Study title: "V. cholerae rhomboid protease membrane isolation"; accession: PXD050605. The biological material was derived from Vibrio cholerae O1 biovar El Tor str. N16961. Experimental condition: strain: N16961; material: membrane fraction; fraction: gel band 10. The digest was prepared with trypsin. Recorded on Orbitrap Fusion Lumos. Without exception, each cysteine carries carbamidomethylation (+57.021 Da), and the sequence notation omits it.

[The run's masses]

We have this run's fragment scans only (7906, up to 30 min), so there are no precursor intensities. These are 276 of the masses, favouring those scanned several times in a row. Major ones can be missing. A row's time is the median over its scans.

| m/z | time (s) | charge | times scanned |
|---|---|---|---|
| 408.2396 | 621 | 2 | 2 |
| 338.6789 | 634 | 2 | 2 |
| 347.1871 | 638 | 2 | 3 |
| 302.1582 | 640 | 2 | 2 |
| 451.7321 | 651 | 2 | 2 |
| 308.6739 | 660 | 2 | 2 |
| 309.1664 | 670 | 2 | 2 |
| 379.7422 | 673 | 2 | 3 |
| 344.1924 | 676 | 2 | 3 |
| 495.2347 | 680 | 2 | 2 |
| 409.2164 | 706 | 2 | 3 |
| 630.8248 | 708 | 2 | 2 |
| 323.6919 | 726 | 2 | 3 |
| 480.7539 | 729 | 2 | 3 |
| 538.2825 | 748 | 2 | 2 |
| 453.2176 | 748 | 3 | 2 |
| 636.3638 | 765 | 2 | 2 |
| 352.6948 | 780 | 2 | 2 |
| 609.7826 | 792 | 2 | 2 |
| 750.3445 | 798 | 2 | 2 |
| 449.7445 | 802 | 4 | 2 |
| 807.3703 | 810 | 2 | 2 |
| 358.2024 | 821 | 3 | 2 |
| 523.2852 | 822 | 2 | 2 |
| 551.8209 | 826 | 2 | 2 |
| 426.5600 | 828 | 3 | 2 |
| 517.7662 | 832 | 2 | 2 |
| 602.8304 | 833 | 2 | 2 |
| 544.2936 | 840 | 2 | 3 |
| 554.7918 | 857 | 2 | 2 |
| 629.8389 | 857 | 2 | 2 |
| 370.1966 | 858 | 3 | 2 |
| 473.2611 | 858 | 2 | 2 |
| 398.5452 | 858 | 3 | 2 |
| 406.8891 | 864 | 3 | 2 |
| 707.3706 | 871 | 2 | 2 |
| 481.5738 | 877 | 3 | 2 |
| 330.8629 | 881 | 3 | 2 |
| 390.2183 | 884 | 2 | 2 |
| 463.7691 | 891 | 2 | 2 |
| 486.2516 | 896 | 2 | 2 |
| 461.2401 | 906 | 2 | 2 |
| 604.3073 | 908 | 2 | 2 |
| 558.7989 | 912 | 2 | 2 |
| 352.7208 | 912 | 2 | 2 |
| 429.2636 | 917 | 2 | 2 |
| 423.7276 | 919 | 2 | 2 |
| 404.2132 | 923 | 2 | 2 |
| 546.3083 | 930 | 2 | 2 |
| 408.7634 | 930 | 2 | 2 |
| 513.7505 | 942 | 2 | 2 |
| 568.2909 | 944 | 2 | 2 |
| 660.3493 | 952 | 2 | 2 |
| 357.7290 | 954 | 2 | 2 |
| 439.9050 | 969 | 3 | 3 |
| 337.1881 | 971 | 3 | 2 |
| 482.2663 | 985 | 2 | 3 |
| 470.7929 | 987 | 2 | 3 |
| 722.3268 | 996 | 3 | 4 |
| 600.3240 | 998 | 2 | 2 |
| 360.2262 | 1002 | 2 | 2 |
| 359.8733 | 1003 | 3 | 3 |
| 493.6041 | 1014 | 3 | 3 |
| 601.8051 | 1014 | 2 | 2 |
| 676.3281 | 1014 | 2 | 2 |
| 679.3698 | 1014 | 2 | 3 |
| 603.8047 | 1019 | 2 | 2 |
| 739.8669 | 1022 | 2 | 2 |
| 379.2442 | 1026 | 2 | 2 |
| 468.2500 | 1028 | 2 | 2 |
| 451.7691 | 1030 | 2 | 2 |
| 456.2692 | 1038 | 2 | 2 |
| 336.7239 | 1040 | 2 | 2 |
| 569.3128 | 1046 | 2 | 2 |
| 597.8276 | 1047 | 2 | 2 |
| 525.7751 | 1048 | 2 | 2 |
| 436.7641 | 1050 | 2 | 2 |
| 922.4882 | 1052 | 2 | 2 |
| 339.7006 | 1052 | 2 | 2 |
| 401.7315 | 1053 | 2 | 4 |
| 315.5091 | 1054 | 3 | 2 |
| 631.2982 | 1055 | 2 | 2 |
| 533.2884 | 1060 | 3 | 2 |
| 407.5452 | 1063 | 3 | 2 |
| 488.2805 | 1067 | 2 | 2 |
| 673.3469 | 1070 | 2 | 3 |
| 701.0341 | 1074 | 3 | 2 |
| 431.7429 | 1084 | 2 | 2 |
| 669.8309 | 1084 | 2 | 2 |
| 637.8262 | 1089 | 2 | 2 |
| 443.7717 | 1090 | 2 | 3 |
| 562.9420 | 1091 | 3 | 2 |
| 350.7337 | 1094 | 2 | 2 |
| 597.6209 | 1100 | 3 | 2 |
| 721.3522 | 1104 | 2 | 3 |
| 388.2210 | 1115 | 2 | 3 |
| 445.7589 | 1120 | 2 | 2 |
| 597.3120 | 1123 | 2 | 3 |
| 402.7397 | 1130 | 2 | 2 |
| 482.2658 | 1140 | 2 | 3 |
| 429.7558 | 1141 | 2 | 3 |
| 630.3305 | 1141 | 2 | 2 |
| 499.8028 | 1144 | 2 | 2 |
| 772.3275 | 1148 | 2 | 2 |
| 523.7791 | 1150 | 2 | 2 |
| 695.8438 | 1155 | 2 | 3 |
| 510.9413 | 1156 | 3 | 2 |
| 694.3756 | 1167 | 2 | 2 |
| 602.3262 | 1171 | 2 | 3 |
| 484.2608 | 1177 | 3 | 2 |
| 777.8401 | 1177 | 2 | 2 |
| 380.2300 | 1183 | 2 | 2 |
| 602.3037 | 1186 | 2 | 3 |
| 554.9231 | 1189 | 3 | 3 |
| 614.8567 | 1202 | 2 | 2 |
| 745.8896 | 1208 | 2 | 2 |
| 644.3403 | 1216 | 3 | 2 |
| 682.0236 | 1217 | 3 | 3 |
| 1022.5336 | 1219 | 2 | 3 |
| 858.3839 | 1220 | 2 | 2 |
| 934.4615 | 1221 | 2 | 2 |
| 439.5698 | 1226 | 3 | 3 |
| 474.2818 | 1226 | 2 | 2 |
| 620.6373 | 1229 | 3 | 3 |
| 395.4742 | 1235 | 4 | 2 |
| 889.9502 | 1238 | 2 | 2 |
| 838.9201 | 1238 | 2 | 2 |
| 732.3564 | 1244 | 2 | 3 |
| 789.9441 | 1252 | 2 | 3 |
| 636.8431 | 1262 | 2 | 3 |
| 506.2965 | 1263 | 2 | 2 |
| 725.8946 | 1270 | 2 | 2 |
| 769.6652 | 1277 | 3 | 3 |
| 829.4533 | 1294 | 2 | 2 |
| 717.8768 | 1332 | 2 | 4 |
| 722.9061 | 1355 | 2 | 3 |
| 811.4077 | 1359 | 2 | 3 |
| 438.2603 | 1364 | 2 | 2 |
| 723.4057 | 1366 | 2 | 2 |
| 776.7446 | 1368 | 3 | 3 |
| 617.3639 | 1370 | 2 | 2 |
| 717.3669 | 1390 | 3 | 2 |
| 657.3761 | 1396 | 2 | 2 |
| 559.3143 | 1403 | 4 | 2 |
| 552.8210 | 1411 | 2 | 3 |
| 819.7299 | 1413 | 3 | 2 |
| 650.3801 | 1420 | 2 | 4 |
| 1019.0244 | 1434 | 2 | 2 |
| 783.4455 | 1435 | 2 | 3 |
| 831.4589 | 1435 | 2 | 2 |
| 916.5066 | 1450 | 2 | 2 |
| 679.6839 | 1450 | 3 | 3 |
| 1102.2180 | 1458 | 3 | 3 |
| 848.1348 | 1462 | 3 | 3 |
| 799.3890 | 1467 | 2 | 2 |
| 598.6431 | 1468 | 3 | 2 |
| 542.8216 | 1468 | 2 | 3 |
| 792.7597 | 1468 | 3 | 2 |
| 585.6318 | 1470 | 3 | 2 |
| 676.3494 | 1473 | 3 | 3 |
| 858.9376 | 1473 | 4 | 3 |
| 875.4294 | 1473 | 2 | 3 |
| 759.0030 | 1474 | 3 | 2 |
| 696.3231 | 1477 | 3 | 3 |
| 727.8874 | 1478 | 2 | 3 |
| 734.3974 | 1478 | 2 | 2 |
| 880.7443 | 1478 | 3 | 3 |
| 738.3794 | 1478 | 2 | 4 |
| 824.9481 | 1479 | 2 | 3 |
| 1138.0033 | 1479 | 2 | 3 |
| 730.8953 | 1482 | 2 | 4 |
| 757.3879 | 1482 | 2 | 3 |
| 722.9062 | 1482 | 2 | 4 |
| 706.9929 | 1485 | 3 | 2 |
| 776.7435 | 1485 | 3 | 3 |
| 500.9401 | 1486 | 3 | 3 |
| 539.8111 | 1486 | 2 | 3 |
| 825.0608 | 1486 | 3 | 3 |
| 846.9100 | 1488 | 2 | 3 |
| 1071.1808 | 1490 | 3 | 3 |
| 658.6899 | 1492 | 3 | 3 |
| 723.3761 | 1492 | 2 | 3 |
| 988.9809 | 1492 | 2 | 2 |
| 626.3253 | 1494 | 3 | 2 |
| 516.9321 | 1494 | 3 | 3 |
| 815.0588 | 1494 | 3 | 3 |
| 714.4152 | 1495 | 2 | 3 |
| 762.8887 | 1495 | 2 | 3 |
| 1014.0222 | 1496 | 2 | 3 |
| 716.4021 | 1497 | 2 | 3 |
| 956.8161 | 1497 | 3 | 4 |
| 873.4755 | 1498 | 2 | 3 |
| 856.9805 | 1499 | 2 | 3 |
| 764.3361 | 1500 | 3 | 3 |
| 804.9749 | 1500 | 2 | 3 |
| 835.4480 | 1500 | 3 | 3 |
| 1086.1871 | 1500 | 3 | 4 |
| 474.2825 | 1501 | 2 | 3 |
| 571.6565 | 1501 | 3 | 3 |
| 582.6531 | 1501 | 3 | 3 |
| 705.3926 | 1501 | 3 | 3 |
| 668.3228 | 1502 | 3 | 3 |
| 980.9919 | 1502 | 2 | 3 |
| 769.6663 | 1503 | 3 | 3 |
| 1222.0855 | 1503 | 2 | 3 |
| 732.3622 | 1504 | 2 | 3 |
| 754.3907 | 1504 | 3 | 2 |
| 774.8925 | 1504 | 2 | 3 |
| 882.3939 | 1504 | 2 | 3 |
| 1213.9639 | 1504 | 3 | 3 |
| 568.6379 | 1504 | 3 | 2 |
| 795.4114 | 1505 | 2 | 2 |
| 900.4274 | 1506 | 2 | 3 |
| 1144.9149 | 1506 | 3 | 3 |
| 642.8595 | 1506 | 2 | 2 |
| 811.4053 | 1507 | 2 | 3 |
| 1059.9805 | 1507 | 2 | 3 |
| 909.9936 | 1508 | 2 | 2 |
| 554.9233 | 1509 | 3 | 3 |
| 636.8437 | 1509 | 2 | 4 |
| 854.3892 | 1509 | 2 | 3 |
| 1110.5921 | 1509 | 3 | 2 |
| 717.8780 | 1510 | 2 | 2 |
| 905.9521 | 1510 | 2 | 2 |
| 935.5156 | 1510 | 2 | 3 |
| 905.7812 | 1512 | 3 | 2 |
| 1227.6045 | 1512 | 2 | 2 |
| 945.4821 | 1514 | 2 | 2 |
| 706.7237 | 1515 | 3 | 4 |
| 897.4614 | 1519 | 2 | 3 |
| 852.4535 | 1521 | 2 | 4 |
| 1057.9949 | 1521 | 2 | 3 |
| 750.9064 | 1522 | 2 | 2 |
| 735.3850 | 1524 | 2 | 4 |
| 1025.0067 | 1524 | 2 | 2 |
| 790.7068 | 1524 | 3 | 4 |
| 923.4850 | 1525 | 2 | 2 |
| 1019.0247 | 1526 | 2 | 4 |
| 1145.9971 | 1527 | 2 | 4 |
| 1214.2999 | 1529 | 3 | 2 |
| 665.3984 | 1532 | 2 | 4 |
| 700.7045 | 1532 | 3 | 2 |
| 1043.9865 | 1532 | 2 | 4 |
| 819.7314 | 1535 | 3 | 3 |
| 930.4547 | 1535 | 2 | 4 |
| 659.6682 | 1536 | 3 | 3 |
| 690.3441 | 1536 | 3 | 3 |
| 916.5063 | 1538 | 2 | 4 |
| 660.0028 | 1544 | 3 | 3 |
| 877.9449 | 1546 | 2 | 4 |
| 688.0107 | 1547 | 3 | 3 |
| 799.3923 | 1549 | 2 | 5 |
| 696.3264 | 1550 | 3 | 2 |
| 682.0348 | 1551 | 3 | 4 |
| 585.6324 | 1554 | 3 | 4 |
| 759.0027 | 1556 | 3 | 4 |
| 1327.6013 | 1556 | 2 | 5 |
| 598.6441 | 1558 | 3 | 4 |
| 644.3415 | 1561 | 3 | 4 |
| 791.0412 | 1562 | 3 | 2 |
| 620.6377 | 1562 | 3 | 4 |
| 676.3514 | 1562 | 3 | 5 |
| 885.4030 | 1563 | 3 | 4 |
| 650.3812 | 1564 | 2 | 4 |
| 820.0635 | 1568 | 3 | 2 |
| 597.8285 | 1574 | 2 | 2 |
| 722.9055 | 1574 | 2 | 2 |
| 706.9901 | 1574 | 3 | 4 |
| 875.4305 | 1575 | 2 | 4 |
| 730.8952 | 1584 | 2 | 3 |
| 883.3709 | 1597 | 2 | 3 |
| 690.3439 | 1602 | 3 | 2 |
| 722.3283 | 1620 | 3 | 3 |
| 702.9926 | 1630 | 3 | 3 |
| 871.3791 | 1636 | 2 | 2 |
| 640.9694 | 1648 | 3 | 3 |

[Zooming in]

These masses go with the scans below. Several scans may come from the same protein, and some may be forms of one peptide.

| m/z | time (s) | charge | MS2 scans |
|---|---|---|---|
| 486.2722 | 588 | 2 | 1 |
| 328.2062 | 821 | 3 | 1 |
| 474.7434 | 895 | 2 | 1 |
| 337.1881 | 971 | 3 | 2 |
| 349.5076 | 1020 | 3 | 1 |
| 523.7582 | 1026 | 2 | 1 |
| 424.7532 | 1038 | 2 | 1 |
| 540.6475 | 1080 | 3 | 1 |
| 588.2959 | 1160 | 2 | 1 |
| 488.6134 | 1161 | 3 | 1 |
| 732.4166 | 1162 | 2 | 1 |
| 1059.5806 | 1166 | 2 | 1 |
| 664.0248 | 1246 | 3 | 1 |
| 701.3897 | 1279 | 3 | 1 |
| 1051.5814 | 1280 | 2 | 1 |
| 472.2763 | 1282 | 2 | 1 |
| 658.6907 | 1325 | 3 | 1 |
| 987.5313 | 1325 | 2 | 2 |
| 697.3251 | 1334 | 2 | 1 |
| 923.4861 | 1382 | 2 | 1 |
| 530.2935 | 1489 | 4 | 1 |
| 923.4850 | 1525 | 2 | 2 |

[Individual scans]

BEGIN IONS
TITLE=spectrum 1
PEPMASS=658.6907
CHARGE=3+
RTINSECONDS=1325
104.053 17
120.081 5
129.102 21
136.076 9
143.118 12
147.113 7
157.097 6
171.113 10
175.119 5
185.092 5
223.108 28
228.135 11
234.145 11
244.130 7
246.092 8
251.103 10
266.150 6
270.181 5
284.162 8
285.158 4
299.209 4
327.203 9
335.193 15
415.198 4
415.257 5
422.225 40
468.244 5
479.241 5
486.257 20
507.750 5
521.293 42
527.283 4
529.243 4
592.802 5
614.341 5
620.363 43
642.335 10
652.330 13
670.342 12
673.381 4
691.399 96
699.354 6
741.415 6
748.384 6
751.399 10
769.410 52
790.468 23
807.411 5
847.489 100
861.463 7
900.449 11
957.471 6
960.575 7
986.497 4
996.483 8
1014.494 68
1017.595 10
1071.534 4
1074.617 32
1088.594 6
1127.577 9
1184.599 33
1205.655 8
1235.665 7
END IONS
Matched peaks:
147.11 y1 +K
234.15 y2 +S
335.19 y3 +T
422.23 y4 +S
521.29 y5 +V
620.36 y6 +V
691.40 y7 +A
790.47 y8 +V
847.49 y9 +G
960.58 y10 +L
1017.60 y11 +G
1074.62 y12 +G
1205.66 y13 +M
244.13 b2 +KD
486.26 b4 +EL
670.34 b6 +PS
769.41 b7 +V
900.45 b8 +M
957.47 b9 +G
479.24 b9^2+
1014.49 b10 +G
507.75 b10^2+
1127.58 b11 +L
1184.60 b12 +G
592.80 b12^2+
642.34 b13^2+ +V
129.10 y1-H2O
468.24 b4-H2O
652.33 b6-H2O
751.40 b7-H2O
996.48 b10-H2O
741.42 a7
986.50 a10
143.12 GL-CO internal
157.10 GV internal
171.11 GL internal
185.09 PS internal
228.14 GGL internal
246.09 MGG internal
266.15 PSV-H2O internal
270.18 LGV internal
284.16 PSV internal
285.16 GGLG internal
327.20 GLGV internal
529.24 PSVMGG internal
104.05 M immonium
Plausible peptides:
#1 KDELPSVMGGLGVAVVSTSK (confidence 99%)
Probable co-eluting peptide: SYISYQFNLLDSDKVGK, 3+, precursor 659.67. Ions: b2 251.10, y7 748.38, y8 861.46, y10 1088.59, y11 1235.67

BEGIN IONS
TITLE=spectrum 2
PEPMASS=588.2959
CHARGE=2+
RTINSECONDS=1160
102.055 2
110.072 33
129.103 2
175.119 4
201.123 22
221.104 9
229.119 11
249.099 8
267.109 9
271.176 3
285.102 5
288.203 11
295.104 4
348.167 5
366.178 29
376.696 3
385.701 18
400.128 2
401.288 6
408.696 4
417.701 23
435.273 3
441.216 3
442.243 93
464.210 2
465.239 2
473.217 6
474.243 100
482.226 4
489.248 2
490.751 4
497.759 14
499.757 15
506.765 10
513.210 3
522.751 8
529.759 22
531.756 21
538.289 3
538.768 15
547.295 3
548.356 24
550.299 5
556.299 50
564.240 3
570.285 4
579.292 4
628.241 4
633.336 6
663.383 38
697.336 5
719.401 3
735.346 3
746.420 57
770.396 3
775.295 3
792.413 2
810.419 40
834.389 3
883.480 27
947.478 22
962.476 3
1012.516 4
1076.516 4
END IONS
Matched peaks:
288.20 y2 +RI
401.29 y3 +I
548.36 y4 +F
663.38 y5 +D
810.42 y6 +M(ox)
947.48 y7 +H
474.24 y7^2+
1076.52 y8 +E
538.77 y8^2+
229.12 b2 +VE
366.18 b3 +H
513.21 b4 +M(ox)
628.24 b5 +D
522.75 b8^2+ +FIR
271.18 y2-NH3
746.42 y6-CH4SO
792.41 y6-H2O
883.48 y7-CH4SO
442.24 y7-CH4SO^2+
465.24 y7-H2O^2+
1012.52 y8-CH4SO
506.77 y8-CH4SO^2+
529.76 y8-H2O^2+
348.17 b3-H2O
564.24 b5-CH4SO
201.12 a2
556.30 p-CH4SO^2+
579.29 p-H2O^2+
249.10 EH-H2O internal
267.11 EH internal
285.10 HM(ox) internal
400.13 HM(ox)D internal
102.06 E immonium
110.07 H immonium
Plausible peptides:
#1 VEHM(ox)DFIRI (confidence 99%)

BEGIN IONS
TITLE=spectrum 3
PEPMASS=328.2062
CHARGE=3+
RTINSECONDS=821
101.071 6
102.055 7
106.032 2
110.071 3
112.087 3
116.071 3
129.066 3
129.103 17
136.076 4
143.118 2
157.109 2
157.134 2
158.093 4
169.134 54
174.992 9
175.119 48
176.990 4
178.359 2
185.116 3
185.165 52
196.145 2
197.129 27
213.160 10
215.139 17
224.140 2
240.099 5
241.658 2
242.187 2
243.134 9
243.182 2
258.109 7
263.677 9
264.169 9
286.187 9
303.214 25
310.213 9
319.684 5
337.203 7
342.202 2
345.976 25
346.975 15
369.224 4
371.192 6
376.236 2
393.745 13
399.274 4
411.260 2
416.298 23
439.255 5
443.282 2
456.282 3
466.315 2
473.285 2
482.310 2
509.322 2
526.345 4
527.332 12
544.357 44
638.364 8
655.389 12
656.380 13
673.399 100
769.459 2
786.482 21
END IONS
Matched peaks:
175.12 y1 +R
303.21 y2 +K
416.30 y3 +I
544.36 y4 +Q
673.40 y5 +E
337.20 y5^2+
786.48 y6 +I
393.75 y6^2+
443.28 y7^2+ +V
197.13 b2 +PV
310.21 b3 +I
439.26 b4 +E
157.11 y1-H2O
158.09 y1-NH3
286.19 y2-NH3
399.27 y3-NH3
526.35 y4-H2O
527.33 y4-NH3
264.17 y4-NH3^2+
655.39 y5-H2O
769.46 y6-NH3
169.13 a2
411.26 a4
185.17 VI-CO internal
213.16 VI internal
215.14 IE-CO internal
240.10 EQ-H2O internal
242.19 IK internal
243.13 IE internal
258.11 EQ internal
342.20 VIE internal
371.19 IEQ internal
101.07 Q immonium
102.06 E immonium
112.09 R-NH3 immonium
Plausible peptides:
#1 PVIEQIKR (confidence 99%)

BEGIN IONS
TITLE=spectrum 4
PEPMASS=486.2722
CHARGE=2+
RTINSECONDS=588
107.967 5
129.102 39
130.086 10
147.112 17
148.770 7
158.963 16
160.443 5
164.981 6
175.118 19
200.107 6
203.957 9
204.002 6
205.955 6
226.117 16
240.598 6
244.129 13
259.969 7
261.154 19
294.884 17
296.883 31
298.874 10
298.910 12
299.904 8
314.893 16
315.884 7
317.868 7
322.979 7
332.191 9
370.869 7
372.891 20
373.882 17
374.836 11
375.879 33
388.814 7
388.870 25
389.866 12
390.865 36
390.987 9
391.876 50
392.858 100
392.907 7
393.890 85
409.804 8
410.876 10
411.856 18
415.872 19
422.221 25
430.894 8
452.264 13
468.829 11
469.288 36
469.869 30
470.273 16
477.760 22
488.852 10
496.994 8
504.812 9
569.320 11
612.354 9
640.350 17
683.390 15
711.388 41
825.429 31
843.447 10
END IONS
Matched peaks:
147.11 y1 +K
261.15 y2 +N
332.19 y3 +A
640.35 b6
711.39 b7 +A
825.43 b8 +N
129.10 y1-H2O
130.09 y1-NH3
244.13 y2-NH3
612.35 a6
683.39 a7
477.76 p-NH3^2+
Plausible peptides:
#1 IRNGQAANK (confidence 99%)

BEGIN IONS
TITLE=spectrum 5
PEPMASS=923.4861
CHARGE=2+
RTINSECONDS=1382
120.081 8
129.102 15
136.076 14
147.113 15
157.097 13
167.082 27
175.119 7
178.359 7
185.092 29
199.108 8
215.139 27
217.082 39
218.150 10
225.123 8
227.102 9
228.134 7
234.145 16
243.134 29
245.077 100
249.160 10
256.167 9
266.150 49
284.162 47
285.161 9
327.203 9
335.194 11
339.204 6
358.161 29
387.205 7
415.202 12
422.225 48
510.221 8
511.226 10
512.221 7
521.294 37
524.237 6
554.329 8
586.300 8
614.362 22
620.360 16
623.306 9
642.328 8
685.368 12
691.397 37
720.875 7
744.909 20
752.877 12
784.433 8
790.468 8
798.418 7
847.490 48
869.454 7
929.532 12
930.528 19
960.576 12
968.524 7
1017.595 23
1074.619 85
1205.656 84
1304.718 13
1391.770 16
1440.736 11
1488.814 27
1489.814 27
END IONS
Against scan 1, this peptide measures about 128.09 Da lighter. The peaks in common include scan 1's y6, y7, y8, y9, y10, y11, y12 and y13. Shifted by that mass: that scan's b4 to 358.16 (b3 here).
Matched peaks:
147.11 y1 +K
234.15 y2 +S
335.19 y3 +T
422.23 y4 +S
521.29 y5 +V
620.36 y6 +V
691.40 y7 +A
790.47 y8 +V
847.49 y9 +G
960.58 y10 +L
1017.60 y11 +G
1074.62 y12 +G
1205.66 y13 +M
1304.72 y14 +V
1391.77 y15 +S
1488.81 y16 +P
744.91 y16^2+
245.08 b2 +DE
358.16 b3 +L
129.10 y1-H2O
524.24 b5-H2O
623.31 b6-H2O
217.08 a2
157.10 GV internal
167.08 PS-H2O internal
185.09 PS internal
215.14 EL-CO internal
225.12 EL-H2O internal
228.13 GGL internal
243.13 EL internal
266.15 PSV-H2O internal
284.16 PSV internal
327.20 GLGV internal
415.20 PSVM internal
1489.81 y16 isotope
Plausible peptides:
#1 DELPSVMGGLGVAVVSTSK (confidence 99%)

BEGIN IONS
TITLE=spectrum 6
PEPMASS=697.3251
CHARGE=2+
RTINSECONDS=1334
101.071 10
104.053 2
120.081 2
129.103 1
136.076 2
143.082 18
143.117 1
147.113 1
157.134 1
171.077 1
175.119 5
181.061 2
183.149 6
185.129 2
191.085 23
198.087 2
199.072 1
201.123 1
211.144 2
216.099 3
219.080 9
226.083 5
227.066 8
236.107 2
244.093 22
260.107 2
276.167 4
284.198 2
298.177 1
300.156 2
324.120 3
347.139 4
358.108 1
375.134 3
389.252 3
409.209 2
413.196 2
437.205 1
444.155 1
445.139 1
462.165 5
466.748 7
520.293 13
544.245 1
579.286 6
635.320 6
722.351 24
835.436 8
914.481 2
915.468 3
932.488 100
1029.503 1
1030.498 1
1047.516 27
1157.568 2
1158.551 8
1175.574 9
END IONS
Matched peaks:
175.12 y1 +R
276.17 y2 +T
389.25 y3 +L
520.29 y4 +M
635.32 y5 +D
722.35 y6 +S
835.44 y7 +I
932.49 y8 +P
466.75 y8^2+
1047.52 y9 +D
1175.57 y10 +Q
219.08 b2 +SM
347.14 b3 +Q
462.17 b4 +D
914.48 y8-H2O
915.47 y8-NH3
1029.50 y9-H2O
1030.50 y9-NH3
1157.57 y10-H2O
1158.55 y10-NH3
579.29 y10-H2O^2+
444.16 b4-H2O
445.14 b4-NH3
191.09 a2
183.15 PI-CO internal
201.12 IS internal
211.14 PI internal
216.10 QD-CO internal
244.09 QD internal
260.11 MQ internal
298.18 PIS internal
375.13 MQD internal
544.25 PISDM internal
101.07 Q immonium
104.05 M immonium
Plausible peptides:
#1 SMQDPISDMLTR (confidence 99%)

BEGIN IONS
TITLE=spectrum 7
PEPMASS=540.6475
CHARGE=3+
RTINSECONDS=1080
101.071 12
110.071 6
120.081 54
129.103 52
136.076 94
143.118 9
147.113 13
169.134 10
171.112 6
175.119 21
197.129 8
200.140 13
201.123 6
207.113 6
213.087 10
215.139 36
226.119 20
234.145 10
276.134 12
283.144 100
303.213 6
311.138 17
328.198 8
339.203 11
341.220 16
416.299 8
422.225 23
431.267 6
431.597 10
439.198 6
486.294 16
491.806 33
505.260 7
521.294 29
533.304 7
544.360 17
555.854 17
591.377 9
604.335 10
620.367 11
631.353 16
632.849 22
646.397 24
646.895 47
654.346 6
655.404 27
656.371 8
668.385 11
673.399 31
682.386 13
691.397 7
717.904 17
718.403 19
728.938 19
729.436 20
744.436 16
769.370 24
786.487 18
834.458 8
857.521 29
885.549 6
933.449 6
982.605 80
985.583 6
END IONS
Against scan 3, the neutral mass is about 637.32 Da heavier. Recurring here: that scan's y1, y2, y3, y4, y5 and y6. Shifted by that mass: that scan's b2 to 834.46 (b7 here).
Matched peaks:
175.12 y1 +R
303.21 y2 +K
416.30 y3 +I
544.36 y4 +Q
673.40 y5 +E
786.49 y6 +I
885.55 y7 +V
982.61 y8 +P
491.81 y8^2+
555.85 y9^2+ +K
591.38 y10^2+ +A
655.40 y11^2+ +Q
728.94 y12^2+ +F
486.29 y12^3+
311.14 b2 +YF
439.20 b3 +Q
834.46 b7
200.14 y3-NH3^2+
656.37 y5-NH3
328.20 y5-H2O^2+
646.40 y11-H2O^2+
646.90 y11-NH3^2+
283.14 a2
169.13 PV-CO internal
197.13 PV internal
276.13 FQ internal
101.07 Q immonium
120.08 F immonium
136.08 Y immonium
729.44 y12^2+ isotope
Plausible peptides:
#1 YFQAKPVIEQIKR (confidence 99%)

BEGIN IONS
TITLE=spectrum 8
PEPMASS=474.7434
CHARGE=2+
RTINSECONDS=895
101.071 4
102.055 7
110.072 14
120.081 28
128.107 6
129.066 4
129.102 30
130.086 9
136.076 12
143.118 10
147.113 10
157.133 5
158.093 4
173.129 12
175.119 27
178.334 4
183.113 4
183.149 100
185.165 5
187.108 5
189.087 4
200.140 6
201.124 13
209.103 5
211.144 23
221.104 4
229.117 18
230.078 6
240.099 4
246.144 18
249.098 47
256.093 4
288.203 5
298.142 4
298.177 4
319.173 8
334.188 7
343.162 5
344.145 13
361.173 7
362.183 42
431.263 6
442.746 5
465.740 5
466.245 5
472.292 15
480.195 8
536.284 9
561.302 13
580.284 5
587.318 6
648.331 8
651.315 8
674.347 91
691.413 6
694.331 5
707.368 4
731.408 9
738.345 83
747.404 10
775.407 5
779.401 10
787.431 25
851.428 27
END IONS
Matched peaks:
175.12 y1 +R
536.28 y4 +M(ox)LT
651.32 y5 +D
738.35 y6 +S
851.43 y7 +I
211.14 b2 +PI
298.18 b3 +S
158.09 y1-NH3
587.32 y5-CH4SO
674.35 y6-CH4SO
787.43 y7-CH4SO
183.15 a2
442.75 p-CH4SO^2+
465.74 p-H2O^2+
466.25 p-H2O^2+ isotope
Plausible peptides:
#1 PISDM(ox)LTR (confidence 99%)

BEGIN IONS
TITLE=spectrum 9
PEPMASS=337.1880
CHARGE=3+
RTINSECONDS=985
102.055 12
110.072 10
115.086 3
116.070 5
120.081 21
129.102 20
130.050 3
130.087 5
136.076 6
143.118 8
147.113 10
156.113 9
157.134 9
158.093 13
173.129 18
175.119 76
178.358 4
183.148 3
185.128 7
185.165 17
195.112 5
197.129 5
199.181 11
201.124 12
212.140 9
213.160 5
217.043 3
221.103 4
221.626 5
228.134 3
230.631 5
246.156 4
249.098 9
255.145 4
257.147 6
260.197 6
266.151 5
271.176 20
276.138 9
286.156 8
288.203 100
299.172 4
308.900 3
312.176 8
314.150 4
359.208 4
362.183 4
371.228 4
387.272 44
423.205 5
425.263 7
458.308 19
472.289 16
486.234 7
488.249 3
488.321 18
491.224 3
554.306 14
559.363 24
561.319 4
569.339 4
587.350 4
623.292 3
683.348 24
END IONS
Matched peaks:
175.12 y1 +R
288.20 y2 +L
387.27 y3 +V
458.31 y4 +A
587.35 y5 +E
276.14 b2 +M(ox)K
423.21 b3 +F
623.29 b5 +EA
158.09 y1-NH3
271.18 y2-NH3
569.34 y5-H2O
212.14 b2-CH4SO
359.21 b3-CH4SO
488.25 b4-CH4SO
185.17 VL-CO internal
213.16 VL internal
102.06 E immonium
120.08 F immonium
Plausible peptides:
#1 M(ox)KFEAVLR (confidence 99%)

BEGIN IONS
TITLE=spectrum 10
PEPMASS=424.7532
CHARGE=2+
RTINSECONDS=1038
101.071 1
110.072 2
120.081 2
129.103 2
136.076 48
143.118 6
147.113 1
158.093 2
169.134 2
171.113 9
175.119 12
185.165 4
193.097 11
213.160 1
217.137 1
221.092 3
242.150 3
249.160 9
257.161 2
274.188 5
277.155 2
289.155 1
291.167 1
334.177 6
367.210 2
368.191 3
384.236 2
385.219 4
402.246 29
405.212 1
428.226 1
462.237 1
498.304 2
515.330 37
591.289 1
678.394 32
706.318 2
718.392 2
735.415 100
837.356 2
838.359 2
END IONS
Matched peaks:
175.12 y1 +R
274.19 y2 +V
402.25 y3 +Q
515.33 y4 +I
678.39 y5 +Y
735.42 y6 +G
171.11 b2 +LG
334.18 b3 +Y
158.09 y1-NH3
257.16 y2-NH3
384.24 y3-H2O
385.22 y3-NH3
498.30 y4-NH3
718.39 y6-NH3
143.12 a2
242.15 IQ internal
249.16 YI-CO internal
277.16 YI internal
405.21 YIQ internal
462.24 GYIQ internal
101.07 Q immonium
136.08 Y immonium
Plausible peptides:
#1 LGYIQVR (confidence 99%)
Probable co-eluting peptide: GYVLMDYHSGK, 3+, precursor 423.87. Ions: y1 147.11, b2 221.09, y3 291.17, y4 428.23, y5 591.29, y6 706.32, y7 837.36

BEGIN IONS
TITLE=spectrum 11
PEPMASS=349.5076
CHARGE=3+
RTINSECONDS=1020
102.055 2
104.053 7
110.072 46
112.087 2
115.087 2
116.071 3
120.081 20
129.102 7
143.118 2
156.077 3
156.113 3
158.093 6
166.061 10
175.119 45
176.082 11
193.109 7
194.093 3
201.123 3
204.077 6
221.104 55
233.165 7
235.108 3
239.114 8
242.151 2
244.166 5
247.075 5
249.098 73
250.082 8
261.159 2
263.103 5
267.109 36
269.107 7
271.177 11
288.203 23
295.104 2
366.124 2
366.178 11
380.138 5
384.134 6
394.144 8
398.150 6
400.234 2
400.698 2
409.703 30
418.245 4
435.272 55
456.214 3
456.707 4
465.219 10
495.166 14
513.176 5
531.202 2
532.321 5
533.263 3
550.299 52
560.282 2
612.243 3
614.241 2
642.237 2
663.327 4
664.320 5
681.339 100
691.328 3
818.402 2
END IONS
Against scan 2, this peptide measures about 129.08 Da lighter. The peaks in common include scan 2's b3. Moved by the same mass, divided by the ion's charge: scan 2's y6 to 681.34 (y5 here), y7 to 818.40 (y6 here), y7^2+ to 409.70 (y6^2+ here).
Matched peaks:
175.12 y1 +R
288.20 y2 +I
435.27 y3 +F
550.30 y4 +D
681.34 y5 +M
818.40 y6 +H
409.70 y6^2+
366.18 b3 +VEH
612.24 b5 +MD
158.09 y1-NH3
271.18 y2-NH3
418.25 y3-NH3
663.33 y5-H2O
664.32 y5-NH3
400.70 y6-H2O^2+
465.22 y7-H2O^2+
201.12 a2
233.17 FI-CO internal
235.11 DF-CO internal
239.11 EH-CO internal
247.08 MD internal
249.10 EH-H2O internal
261.16 FI internal
263.10 DF internal
267.11 EH internal
269.11 HM internal
380.14 EHM-H2O internal
384.13 HMD internal
394.14 MDF internal
398.15 EHM internal
513.18 EHMD internal
531.20 HMDF internal
102.06 E immonium
104.05 M immonium
110.07 H immonium
112.09 R-NH3 immonium
120.08 F immonium
Plausible peptides:
#1 VEHMDFIR (confidence 99%)

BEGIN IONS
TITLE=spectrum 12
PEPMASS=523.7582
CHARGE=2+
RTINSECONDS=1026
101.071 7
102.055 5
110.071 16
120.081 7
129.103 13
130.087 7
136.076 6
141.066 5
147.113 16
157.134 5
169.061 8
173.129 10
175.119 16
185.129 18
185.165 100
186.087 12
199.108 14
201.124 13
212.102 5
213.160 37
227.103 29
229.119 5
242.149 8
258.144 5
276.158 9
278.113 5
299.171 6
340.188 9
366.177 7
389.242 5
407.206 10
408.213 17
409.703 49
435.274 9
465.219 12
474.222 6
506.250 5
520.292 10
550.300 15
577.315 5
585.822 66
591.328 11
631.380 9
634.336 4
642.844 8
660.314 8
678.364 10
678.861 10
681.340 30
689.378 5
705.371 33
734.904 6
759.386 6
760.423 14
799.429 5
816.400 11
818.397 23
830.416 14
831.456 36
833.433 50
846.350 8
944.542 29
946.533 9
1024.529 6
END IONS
The same neutral mass as scan 11, at another charge and at about the same time. Shared peaks include scan 11's b3, y1, y3, y4, y5, y6 and y6^2+.
Matched peaks:
175.12 y1 +R
435.27 y3 +FI
550.30 y4 +D
681.34 y5 +M
818.40 y6 +H
409.70 y6^2+
474.22 y7^2+ +E
229.12 b2 +VE
366.18 b3 +H
465.22 y7-H2O^2+
201.12 a2
102.06 E immonium
110.07 H immonium
120.08 F immonium
Plausible peptides:
#1 VEHMDFIR (confidence 99%)
Probable co-eluting peptide: VLANPELAENKLEK, 3+, precursor 523.29. Ions: y1 147.11, b2 213.16, y2 276.16, y3 389.24, y5 631.38, y6 760.42, y7 831.46, y8 944.54

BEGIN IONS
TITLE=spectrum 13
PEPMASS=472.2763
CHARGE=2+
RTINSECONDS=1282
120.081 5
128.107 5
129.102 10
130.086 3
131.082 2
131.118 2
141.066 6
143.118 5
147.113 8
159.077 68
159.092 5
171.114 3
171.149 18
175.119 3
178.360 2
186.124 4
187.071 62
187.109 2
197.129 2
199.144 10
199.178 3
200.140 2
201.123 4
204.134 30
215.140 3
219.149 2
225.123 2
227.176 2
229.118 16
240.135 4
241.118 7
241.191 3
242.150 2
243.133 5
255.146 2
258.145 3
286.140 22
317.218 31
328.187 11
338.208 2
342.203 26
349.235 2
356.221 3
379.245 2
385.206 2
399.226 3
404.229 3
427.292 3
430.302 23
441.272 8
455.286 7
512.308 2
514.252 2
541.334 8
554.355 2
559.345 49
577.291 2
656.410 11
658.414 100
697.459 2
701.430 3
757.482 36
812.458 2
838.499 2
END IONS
Matched peaks:
147.11 y1 +K
204.13 y2 +G
317.22 y3 +L
430.30 y4 +L
559.35 y5 +E
658.41 y6 +V
757.48 y7 +V
379.25 y7^2+
187.07 b2 +DA
286.14 b3 +V
385.21 b4 +V
514.25 b5 +E
129.10 y1-H2O
130.09 y1-NH3
186.12 y2-H2O
187.11 y2-NH3
541.33 y5-H2O
159.08 a2
258.15 a3
143.12 AV-CO internal
171.11 AV internal
171.15 VV-CO internal
199.14 VV internal
199.18 LL-CO internal
201.12 VE-CO internal
215.14 EL-CO internal
225.12 EL-H2O internal
227.18 LL internal
229.12 VE internal
243.13 EL internal
328.19 VVE internal
338.21 ELL-H2O internal
342.20 VEL internal
356.22 ELL internal
399.23 AVVE internal
441.27 VVEL internal
455.29 VELL internal
Plausible peptides:
#1 DAVVELLGK (confidence 99%)

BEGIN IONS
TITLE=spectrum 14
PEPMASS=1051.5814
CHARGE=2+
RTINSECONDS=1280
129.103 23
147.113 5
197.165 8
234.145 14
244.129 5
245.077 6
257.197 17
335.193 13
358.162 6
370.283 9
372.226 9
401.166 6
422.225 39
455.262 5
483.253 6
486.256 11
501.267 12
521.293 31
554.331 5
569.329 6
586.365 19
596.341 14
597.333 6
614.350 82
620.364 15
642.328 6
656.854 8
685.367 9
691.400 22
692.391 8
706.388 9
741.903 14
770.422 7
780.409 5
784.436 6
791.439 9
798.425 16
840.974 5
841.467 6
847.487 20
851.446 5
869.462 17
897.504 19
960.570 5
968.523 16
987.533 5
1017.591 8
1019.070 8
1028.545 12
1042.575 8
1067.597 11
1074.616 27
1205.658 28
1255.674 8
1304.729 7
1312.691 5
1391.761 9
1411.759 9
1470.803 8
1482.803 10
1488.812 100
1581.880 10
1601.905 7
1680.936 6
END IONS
Against scan 1, the neutral mass is about 128.10 Da heavier. Shared peaks include that scan's y5, y6, y7, y9, y10, y11, y12 and y13. Shifted by that mass: that scan's b2 to 372.23 (b3 here), b4 to 614.35 (b5 here), b7 to 897.50 (b8 here), b8 to 1028.55 (b9 here), b11 to 1255.67 (b12 here).
Matched peaks:
147.11 y1 +K
234.15 y2 +S
335.19 y3 +T
422.23 y4 +S
521.29 y5 +V
620.36 y6 +V
691.40 y7 +A
847.49 y9 +GV
960.57 y10 +L
1017.59 y11 +G
1074.62 y12 +G
1205.66 y13 +M
1304.73 y14 +V
1391.76 y15 +S
1488.81 y16 +P
1601.91 y17 +L
987.53 y20^2+ +KDE
257.20 b2 +KK
372.23 b3 +D
501.27 b4 +E
614.35 b5 +L
897.50 b8 +PSV
1028.55 b9 +M
1255.67 b12 +GGL
1312.69 b13 +G
656.85 b13^2+
1411.76 b14 +V
706.39 b14^2+
1482.80 b15 +A
741.90 b15^2+
1581.88 b16 +V
791.44 b16^2+
1680.94 b17 +V
840.97 b17^2+
129.10 y1-H2O
1470.80 y16-H2O
483.25 b4-H2O
596.34 b5-H2O
1042.58 p-H2O^2+
244.13 KD internal
245.08 DE internal
358.16 DEL internal
486.26 KDEL internal
Plausible peptides:
#1 KKDELPSVMGGLGVAVVSTSK (confidence 99%)

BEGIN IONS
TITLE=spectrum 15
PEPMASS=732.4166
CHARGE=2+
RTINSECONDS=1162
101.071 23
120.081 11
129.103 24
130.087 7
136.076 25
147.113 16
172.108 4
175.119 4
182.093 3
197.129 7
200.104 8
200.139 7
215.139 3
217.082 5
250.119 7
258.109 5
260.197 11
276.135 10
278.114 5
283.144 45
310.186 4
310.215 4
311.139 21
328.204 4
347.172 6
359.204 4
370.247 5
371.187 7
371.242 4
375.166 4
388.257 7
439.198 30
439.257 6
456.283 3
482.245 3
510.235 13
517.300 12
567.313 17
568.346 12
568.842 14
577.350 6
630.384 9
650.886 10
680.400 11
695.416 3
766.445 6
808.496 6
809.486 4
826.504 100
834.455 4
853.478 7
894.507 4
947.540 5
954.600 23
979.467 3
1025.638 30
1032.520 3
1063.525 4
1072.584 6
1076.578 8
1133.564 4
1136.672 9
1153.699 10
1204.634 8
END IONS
Against scan 7, the neutral mass is about 156.10 Da lighter. The peaks in common include that scan's b2, b3 and b7. Moved by the same mass: scan 7's y2 to 147.11 (y1 here), y3 to 260.20 (y2 here), y4 to 388.26 (y3 here), y5 to 517.30 (y4 here), y6 to 630.38 (y5 here).
Matched peaks:
147.11 y1 +K
260.20 y2 +I
388.26 y3 +Q
517.30 y4 +E
630.38 y5 +I
826.50 y7 +PV
954.60 y8 +K
1025.64 y9 +A
1153.70 y10 +Q
577.35 y10^2+
650.89 y11^2+ +F
311.14 b2 +YF
439.20 b3 +Q
510.24 b4 +A
834.46 b7 +KPV
947.54 b8 +I
1076.58 b9 +E
1204.63 b10 +Q
129.10 y1-H2O
130.09 y1-NH3
370.25 y3-H2O
808.50 y7-H2O
809.49 y7-NH3
1136.67 y10-NH3
568.35 y10-H2O^2+
568.84 y10-NH3^2+
283.14 a2
172.11 QA-CO internal
197.13 PV internal
200.10 QA internal
200.14 AK internal
258.11 EQ internal
276.14 FQ internal
310.22 PVI internal
347.17 FQA internal
439.26 PVIE internal
567.31 PVIEQ internal
680.40 PVIEQI internal
101.07 Q immonium
120.08 F immonium
136.08 Y immonium
Plausible peptides:
#1 YFQAKPVIEQIK (confidence 99%)

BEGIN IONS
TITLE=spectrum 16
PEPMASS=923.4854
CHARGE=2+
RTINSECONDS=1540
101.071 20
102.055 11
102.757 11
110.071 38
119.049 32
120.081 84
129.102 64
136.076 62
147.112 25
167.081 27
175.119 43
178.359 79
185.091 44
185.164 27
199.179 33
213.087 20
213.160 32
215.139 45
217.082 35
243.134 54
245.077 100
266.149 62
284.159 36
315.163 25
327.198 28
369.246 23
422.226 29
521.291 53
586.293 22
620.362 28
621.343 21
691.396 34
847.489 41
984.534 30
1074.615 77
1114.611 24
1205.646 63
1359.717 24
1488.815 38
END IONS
The same precursor as scan 5, but 3 min later. Recurring here: that scan's y4, y5, y6, y7, y9, y12, y13 and y16.
Matched peaks:
147.11 y1 +K
422.23 y4 +STS
521.29 y5 +V
620.36 y6 +V
691.40 y7 +A
847.49 y9 +GV
1074.62 y12 +GGL
1205.65 y13 +M
1488.82 y16 +PSV
245.08 b2 +DE
129.10 y1-H2O
217.08 a2
266.15 PSV-H2O internal
284.16 PSV internal
369.25 VAVV internal
102.06 E immonium
Plausible peptides:
#1 DELPSVMGGLGVAVVSTSK (confidence 99%)

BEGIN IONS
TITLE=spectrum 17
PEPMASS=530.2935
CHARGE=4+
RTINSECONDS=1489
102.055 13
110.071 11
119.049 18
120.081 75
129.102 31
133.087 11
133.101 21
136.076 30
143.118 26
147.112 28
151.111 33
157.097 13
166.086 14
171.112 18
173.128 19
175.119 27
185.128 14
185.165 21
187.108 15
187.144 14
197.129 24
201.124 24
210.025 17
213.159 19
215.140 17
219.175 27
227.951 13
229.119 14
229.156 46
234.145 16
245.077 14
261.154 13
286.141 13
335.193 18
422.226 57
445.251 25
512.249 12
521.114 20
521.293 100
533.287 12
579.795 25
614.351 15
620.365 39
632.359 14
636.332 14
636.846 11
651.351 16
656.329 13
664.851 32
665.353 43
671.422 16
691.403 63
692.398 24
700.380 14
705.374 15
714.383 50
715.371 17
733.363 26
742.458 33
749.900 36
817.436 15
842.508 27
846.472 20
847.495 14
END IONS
Against scan 14, the neutral mass is about 16.00 Da heavier. Recurring here: scan 14's y1, y2, y3, y4, y5, y6, y7 and y9. Shifted by that mass, divided by the ion's charge: that scan's b13^2+ to 664.85, b14^2+ to 714.38, b15^2+ to 749.90.
Matched peaks:
147.11 y1 +K
234.15 y2 +S
335.19 y3 +T
422.23 y4 +S
521.29 y5 +V
261.15 y5^2+
620.37 y6 +V
691.40 y7 +A
847.50 y9 +GV
129.10 b2^2+ +KK
614.35 b5 +DEL
579.80 b11^2+
636.33 b12^2+ +L
664.85 b13^2+ +G
714.38 b14^2+ +V
749.90 b15^2+ +A
533.29 b16^3+ +V
656.33 b13-NH3^2+
705.37 b14-H2O^2+
102.06 E immonium
665.35 b13^2+ isotope
Plausible peptides:
#1 KKDELPSVM(ox)GGLGVAVVSTSK (confidence 99%)

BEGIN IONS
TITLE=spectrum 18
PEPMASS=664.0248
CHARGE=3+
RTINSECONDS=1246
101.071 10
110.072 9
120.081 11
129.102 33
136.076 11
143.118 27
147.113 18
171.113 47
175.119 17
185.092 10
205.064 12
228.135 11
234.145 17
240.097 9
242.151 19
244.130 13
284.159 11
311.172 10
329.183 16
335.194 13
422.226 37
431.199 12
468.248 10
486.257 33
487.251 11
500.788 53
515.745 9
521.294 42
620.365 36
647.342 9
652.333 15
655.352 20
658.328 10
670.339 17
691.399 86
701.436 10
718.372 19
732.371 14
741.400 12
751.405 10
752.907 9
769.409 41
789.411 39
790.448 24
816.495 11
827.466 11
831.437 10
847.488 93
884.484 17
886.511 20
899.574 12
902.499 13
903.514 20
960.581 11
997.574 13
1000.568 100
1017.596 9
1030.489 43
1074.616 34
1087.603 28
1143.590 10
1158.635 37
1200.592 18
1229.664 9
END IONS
Relative to scan 1, this peptide measures about 16.00 Da heavier. Shared peaks include that scan's y4, y5, y6, y7, y9, y10, y11 and y12. Moved by the same mass, divided by the ion's charge: scan 1's b10 to 1030.49, b10^2+ to 515.75, b12 to 1200.59.
Matched peaks:
147.11 y1 +K
234.15 y2 +S
335.19 y3 +T
422.23 y4 +S
521.29 y5 +V
620.37 y6 +V
691.40 y7 +A
847.49 y9 +GV
960.58 y10 +L
1017.60 y11 +G
1074.62 y12 +G
752.91 y16^2+
244.13 b2 +KD
486.26 b4 +EL
670.34 b6 +PS
769.41 b7 +V
1030.49 b10 +M(ox)GG
515.75 b10^2+
1200.59 b12 +LG
129.10 y1-H2O
1000.57 y11-NH3
500.79 y11-NH3^2+
468.25 b4-H2O
652.33 b6-H2O
751.41 b7-H2O
143.12 GL-CO internal
171.11 GL internal
185.09 PS internal
205.06 M(ox)G internal
228.14 GGL internal
284.16 PSV internal
431.20 PSVM(ox) internal
Plausible peptides:
#1 KDELPSVM(ox)GGLGVAVVSTSK (confidence 99%)

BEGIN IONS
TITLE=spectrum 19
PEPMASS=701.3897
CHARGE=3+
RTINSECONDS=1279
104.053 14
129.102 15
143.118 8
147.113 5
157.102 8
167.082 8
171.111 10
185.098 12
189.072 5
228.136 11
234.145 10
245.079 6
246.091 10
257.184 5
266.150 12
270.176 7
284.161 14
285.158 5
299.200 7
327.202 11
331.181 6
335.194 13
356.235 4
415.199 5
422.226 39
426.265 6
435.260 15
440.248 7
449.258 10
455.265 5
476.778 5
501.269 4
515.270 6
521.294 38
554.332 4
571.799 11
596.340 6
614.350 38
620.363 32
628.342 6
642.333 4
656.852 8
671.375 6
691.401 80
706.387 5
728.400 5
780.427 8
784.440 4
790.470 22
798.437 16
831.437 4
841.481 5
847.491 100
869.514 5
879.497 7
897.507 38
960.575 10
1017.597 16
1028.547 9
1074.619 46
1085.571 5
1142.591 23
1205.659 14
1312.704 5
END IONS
The same neutral mass as scan 14, at another charge and at about the same time. The peaks in common include scan 14's y5, y6, y7, y9, y10, y11, y12 and y13.
Matched peaks:
147.11 y1 +K
234.15 y2 +S
335.19 y3 +T
422.23 y4 +S
521.29 y5 +V
620.36 y6 +V
691.40 y7 +A
790.47 y8 +V
847.49 y9 +G
960.58 y10 +L
1017.60 y11 +G
1074.62 y12 +G
1205.66 y13 +M
129.10 b2^2+ +KK
501.27 b4 +DE
614.35 b5 +L
798.44 b7 +PS
897.51 b8 +V
449.26 b8^2+
1028.55 b9 +M
1085.57 b10 +G
1142.59 b11 +G
571.80 b11^2+
628.34 b12^2+ +L
1312.70 b13 +G
656.85 b13^2+
706.39 b14^2+ +V
596.34 b5-H2O
780.43 b7-H2O
879.50 b8-H2O
440.25 b8-H2O^2+
869.51 a8
228.14 GGL internal
245.08 DE internal
246.09 MGG internal
266.15 PSV-H2O internal
284.16 PSV internal
285.16 GGLG internal
327.20 GLGV internal
415.20 PSVM internal
104.05 M immonium
Plausible peptides:
#1 KKDELPSVMGGLGVAVVSTSK (confidence 99%)

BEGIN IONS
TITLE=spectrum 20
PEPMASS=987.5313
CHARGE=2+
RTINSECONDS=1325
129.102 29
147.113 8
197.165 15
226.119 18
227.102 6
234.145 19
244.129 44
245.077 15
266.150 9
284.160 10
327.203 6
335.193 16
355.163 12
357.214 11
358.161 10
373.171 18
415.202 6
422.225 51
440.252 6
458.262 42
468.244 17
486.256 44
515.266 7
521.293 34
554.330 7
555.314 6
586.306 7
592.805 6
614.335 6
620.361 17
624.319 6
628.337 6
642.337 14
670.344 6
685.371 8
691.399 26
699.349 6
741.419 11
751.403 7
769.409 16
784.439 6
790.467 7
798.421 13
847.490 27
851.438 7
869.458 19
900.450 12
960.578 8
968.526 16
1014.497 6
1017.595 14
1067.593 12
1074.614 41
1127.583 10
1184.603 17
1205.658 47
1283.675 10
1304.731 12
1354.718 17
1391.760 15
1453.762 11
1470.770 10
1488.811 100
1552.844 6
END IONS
The same neutral mass as scan 1, in a different charge state and at about the same time. Recurring here: scan 1's y6, y7, y8, y9, y10, y11, y12 and y13.
Matched peaks:
147.11 y1 +K
234.15 y2 +S
335.19 y3 +T
422.23 y4 +S
521.29 y5 +V
620.36 y6 +V
691.40 y7 +A
790.47 y8 +V
847.49 y9 +G
960.58 y10 +L
1017.60 y11 +G
1074.61 y12 +G
1205.66 y13 +M
1304.73 y14 +V
1391.76 y15 +S
1488.81 y16 +P
244.13 b2 +KD
373.17 b3 +E
486.26 b4 +L
670.34 b6 +PS
769.41 b7 +V
900.45 b8 +M
1014.50 b10 +GG
1127.58 b11 +L
1184.60 b12 +G
592.81 b12^2+
1283.68 b13 +V
642.34 b13^2+
1453.76 b15 +AV
1552.84 b16 +V
129.10 y1-H2O
226.12 b2-H2O
227.10 b2-NH3
355.16 b3-H2O
468.24 b4-H2O
751.40 b7-H2O
458.26 a4
741.42 a7
245.08 DE internal
266.15 PSV-H2O internal
284.16 PSV internal
327.20 GLGV internal
357.21 AVVS internal
358.16 DEL internal
415.20 PSVM internal
Plausible peptides:
#1 KDELPSVMGGLGVAVVSTSK (confidence 99%)

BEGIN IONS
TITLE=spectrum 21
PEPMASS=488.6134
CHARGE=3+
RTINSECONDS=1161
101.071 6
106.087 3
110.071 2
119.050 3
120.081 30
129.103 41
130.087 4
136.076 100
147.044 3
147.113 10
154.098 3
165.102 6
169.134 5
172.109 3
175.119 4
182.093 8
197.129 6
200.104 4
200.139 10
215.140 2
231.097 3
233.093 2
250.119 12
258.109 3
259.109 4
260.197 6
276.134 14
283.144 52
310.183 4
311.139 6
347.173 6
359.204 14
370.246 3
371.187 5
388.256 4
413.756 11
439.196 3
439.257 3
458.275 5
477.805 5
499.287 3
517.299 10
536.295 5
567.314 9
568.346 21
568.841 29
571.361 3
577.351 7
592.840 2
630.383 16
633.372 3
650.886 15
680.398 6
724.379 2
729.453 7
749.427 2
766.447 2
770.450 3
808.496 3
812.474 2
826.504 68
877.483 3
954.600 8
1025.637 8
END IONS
The same neutral mass as scan 15, in a different charge state and at about the same time. The peaks in common include that scan's y3, y4, y5, y7, y8, y9, y10^2+ and y11^2+.
Matched peaks:
147.11 y1 +K
260.20 y2 +I
388.26 y3 +Q
517.30 y4 +E
630.38 y5 +I
729.45 y6 +V
826.50 y7 +P
413.76 y7^2+
954.60 y8 +K
477.81 y8^2+
1025.64 y9 +A
577.35 y10^2+ +Q
650.89 y11^2+ +F
311.14 b2 +YF
439.20 b3 +Q
129.10 y1-H2O
130.09 y1-NH3
370.25 y3-H2O
499.29 y4-H2O
808.50 y7-H2O
568.35 y10-H2O^2+
568.84 y10-NH3^2+
283.14 a2
169.13 PV-CO internal
172.11 QA-CO internal
197.13 PV internal
200.10 QA internal
200.14 AK internal
258.11 EQ internal
276.13 FQ internal
347.17 FQA internal
439.26 PVIE internal
567.31 PVIEQ internal
680.40 PVIEQI internal
101.07 Q immonium
120.08 F immonium
136.08 Y immonium
Plausible peptides:
#1 YFQAKPVIEQIK (confidence 99%)

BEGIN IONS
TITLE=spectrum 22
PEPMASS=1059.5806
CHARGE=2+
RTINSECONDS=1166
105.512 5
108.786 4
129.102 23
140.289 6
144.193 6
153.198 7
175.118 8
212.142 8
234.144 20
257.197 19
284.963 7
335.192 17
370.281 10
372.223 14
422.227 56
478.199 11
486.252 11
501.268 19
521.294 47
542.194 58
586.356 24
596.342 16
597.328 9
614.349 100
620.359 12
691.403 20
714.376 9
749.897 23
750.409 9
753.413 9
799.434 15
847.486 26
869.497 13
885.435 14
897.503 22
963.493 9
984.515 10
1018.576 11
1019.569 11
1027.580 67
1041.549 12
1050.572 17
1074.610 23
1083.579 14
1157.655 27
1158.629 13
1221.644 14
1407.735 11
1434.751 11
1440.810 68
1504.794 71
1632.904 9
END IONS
Same neutral mass as scan 17, at another charge, but 5 min earlier. The peaks in common include that scan's b15^2+, y2, y3, y4, y5, y6, y7 and y9.
Matched peaks:
234.14 y2 +SK
335.19 y3 +T
422.23 y4 +S
521.29 y5 +V
620.36 y6 +V
691.40 y7 +A
847.49 y9 +GV
1074.61 y12 +GGL
1221.64 y13 +M(ox)
1407.74 y15 +SV
1504.79 y16 +P
257.20 b2 +KK
372.22 b3 +D
501.27 b4 +E
614.35 b5 +L
897.50 b8 +PSV
714.38 b14^2+
749.90 b15^2+ +A
799.43 b16^2+ +V
129.10 y1-H2O
1157.66 y13-CH4SO
1440.81 y16-CH4SO
596.34 b5-H2O
597.33 b5-NH3
586.36 a5
1027.58 p-CH4SO^2+
1050.57 p-H2O^2+
486.25 KDEL internal
Plausible peptides:
#1 KKDELPSVM(ox)GGLGVAVVSTSK (confidence 99%)

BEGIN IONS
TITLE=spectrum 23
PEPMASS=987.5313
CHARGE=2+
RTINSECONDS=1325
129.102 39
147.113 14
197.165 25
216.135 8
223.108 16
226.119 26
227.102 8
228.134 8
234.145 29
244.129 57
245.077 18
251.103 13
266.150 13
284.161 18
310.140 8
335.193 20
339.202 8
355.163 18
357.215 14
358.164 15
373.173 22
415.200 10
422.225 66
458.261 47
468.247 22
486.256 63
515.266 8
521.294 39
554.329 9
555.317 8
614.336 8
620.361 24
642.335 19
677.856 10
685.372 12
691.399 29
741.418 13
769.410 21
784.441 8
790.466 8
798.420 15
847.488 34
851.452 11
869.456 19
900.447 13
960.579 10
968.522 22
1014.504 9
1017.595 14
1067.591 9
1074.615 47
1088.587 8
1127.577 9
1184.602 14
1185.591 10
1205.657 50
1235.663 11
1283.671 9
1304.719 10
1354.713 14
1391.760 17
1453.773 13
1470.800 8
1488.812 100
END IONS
The same precursor as scan 20 and at about the same time. The peaks in common include that scan's y9, y10, y11, y12, y13, y14, y15 and y16.
Matched peaks:
147.11 y1 +K
234.15 y2 +S
335.19 y3 +T
422.23 y4 +S
521.29 y5 +V
620.36 y6 +V
691.40 y7 +A
790.47 y8 +V
847.49 y9 +G
960.58 y10 +L
1017.60 y11 +G
1074.62 y12 +G
1205.66 y13 +M
1304.72 y14 +V
1391.76 y15 +S
1488.81 y16 +P
244.13 b2 +KD
373.17 b3 +E
486.26 b4 +L
769.41 b7 +PSV
900.45 b8 +M
1127.58 b11 +GGL
1184.60 b12 +G
1283.67 b13 +V
642.34 b13^2+
1354.71 b14 +A
677.86 b14^2+
1453.77 b15 +V
129.10 y1-H2O
1470.80 y16-H2O
226.12 b2-H2O
227.10 b2-NH3
355.16 b3-H2O
468.25 b4-H2O
216.14 a2
458.26 a4
741.42 a7
228.13 GGL internal
245.08 DE internal
266.15 PSV-H2O internal
284.16 PSV internal
357.22 AVVS internal
358.16 DEL internal
415.20 PSVM internal
Plausible peptides:
#1 KDELPSVMGGLGVAVVSTSK (confidence 99%)

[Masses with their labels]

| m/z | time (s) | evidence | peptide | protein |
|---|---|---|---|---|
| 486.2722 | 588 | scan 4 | IRNGQAANK | rpsH |
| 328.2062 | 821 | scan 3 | PVIEQIKR | rpsH |
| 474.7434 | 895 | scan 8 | PISDM(ox)LTR | rpsH |
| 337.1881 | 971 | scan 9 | M(ox)KFEAVLR | rplY |
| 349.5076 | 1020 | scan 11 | VEHMDFIR | rplY |
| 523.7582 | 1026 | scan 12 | VEHMDFIR | rplY |
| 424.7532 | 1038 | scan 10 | LGYIQVR | Flagellar protein FliL (Q9KVP4) |
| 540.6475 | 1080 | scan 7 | YFQAKPVIEQIKR | rpsH |
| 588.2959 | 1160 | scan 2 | VEHM(ox)DFIRI | rplY |
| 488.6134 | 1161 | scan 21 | YFQAKPVIEQIK | rpsH |
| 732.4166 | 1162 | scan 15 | YFQAKPVIEQIK | rpsH |
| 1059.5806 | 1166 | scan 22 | KKDELPSVM(ox)GGLGVAVVSTSK | rpsH |
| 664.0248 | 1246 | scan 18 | KDELPSVM(ox)GGLGVAVVSTSK | rpsH |
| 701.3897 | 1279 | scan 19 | KKDELPSVMGGLGVAVVSTSK | rpsH |
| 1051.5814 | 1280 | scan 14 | KKDELPSVMGGLGVAVVSTSK | rpsH |
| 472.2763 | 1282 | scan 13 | DAVVELLGK | Flagellar protein FliL (Q9KVP4) |
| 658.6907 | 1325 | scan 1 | KDELPSVMGGLGVAVVSTSK | rpsH |
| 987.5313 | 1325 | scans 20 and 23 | KDELPSVMGGLGVAVVSTSK | rpsH |
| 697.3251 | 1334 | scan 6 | SMQDPISDMLTR | rpsH |
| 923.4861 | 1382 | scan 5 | DELPSVMGGLGVAVVSTSK | rpsH |
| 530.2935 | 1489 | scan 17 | KKDELPSVM(ox)GGLGVAVVSTSK | rpsH |
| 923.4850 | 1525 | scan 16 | DELPSVMGGLGVAVVSTSK | rpsH |

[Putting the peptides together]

- Scans 1, 3, 4, 5, 6, 7, 8, 14, 15, 16, 17, 18, 19, 20, 21, 22 and 23: 9 peptides of Small ribosomal subunit protein uS8 (rpsH, Q9KNZ8). These scans cover residues 2-22, 65-77 and 88-108 of its 130 residues.
- Scans 2, 9, 11 and 12: 3 peptides of Large ribosomal subunit protein bL25 (rplY, Q9KRK0). These scans cover residues 1-8 and 84-92 of its 92 residues.
- Scans 10 and 13: 2 peptides of Flagellar protein FliL (VC_0097, Q9KVP4). These scans cover residues 52-58 and 81-89 of its 136 residues.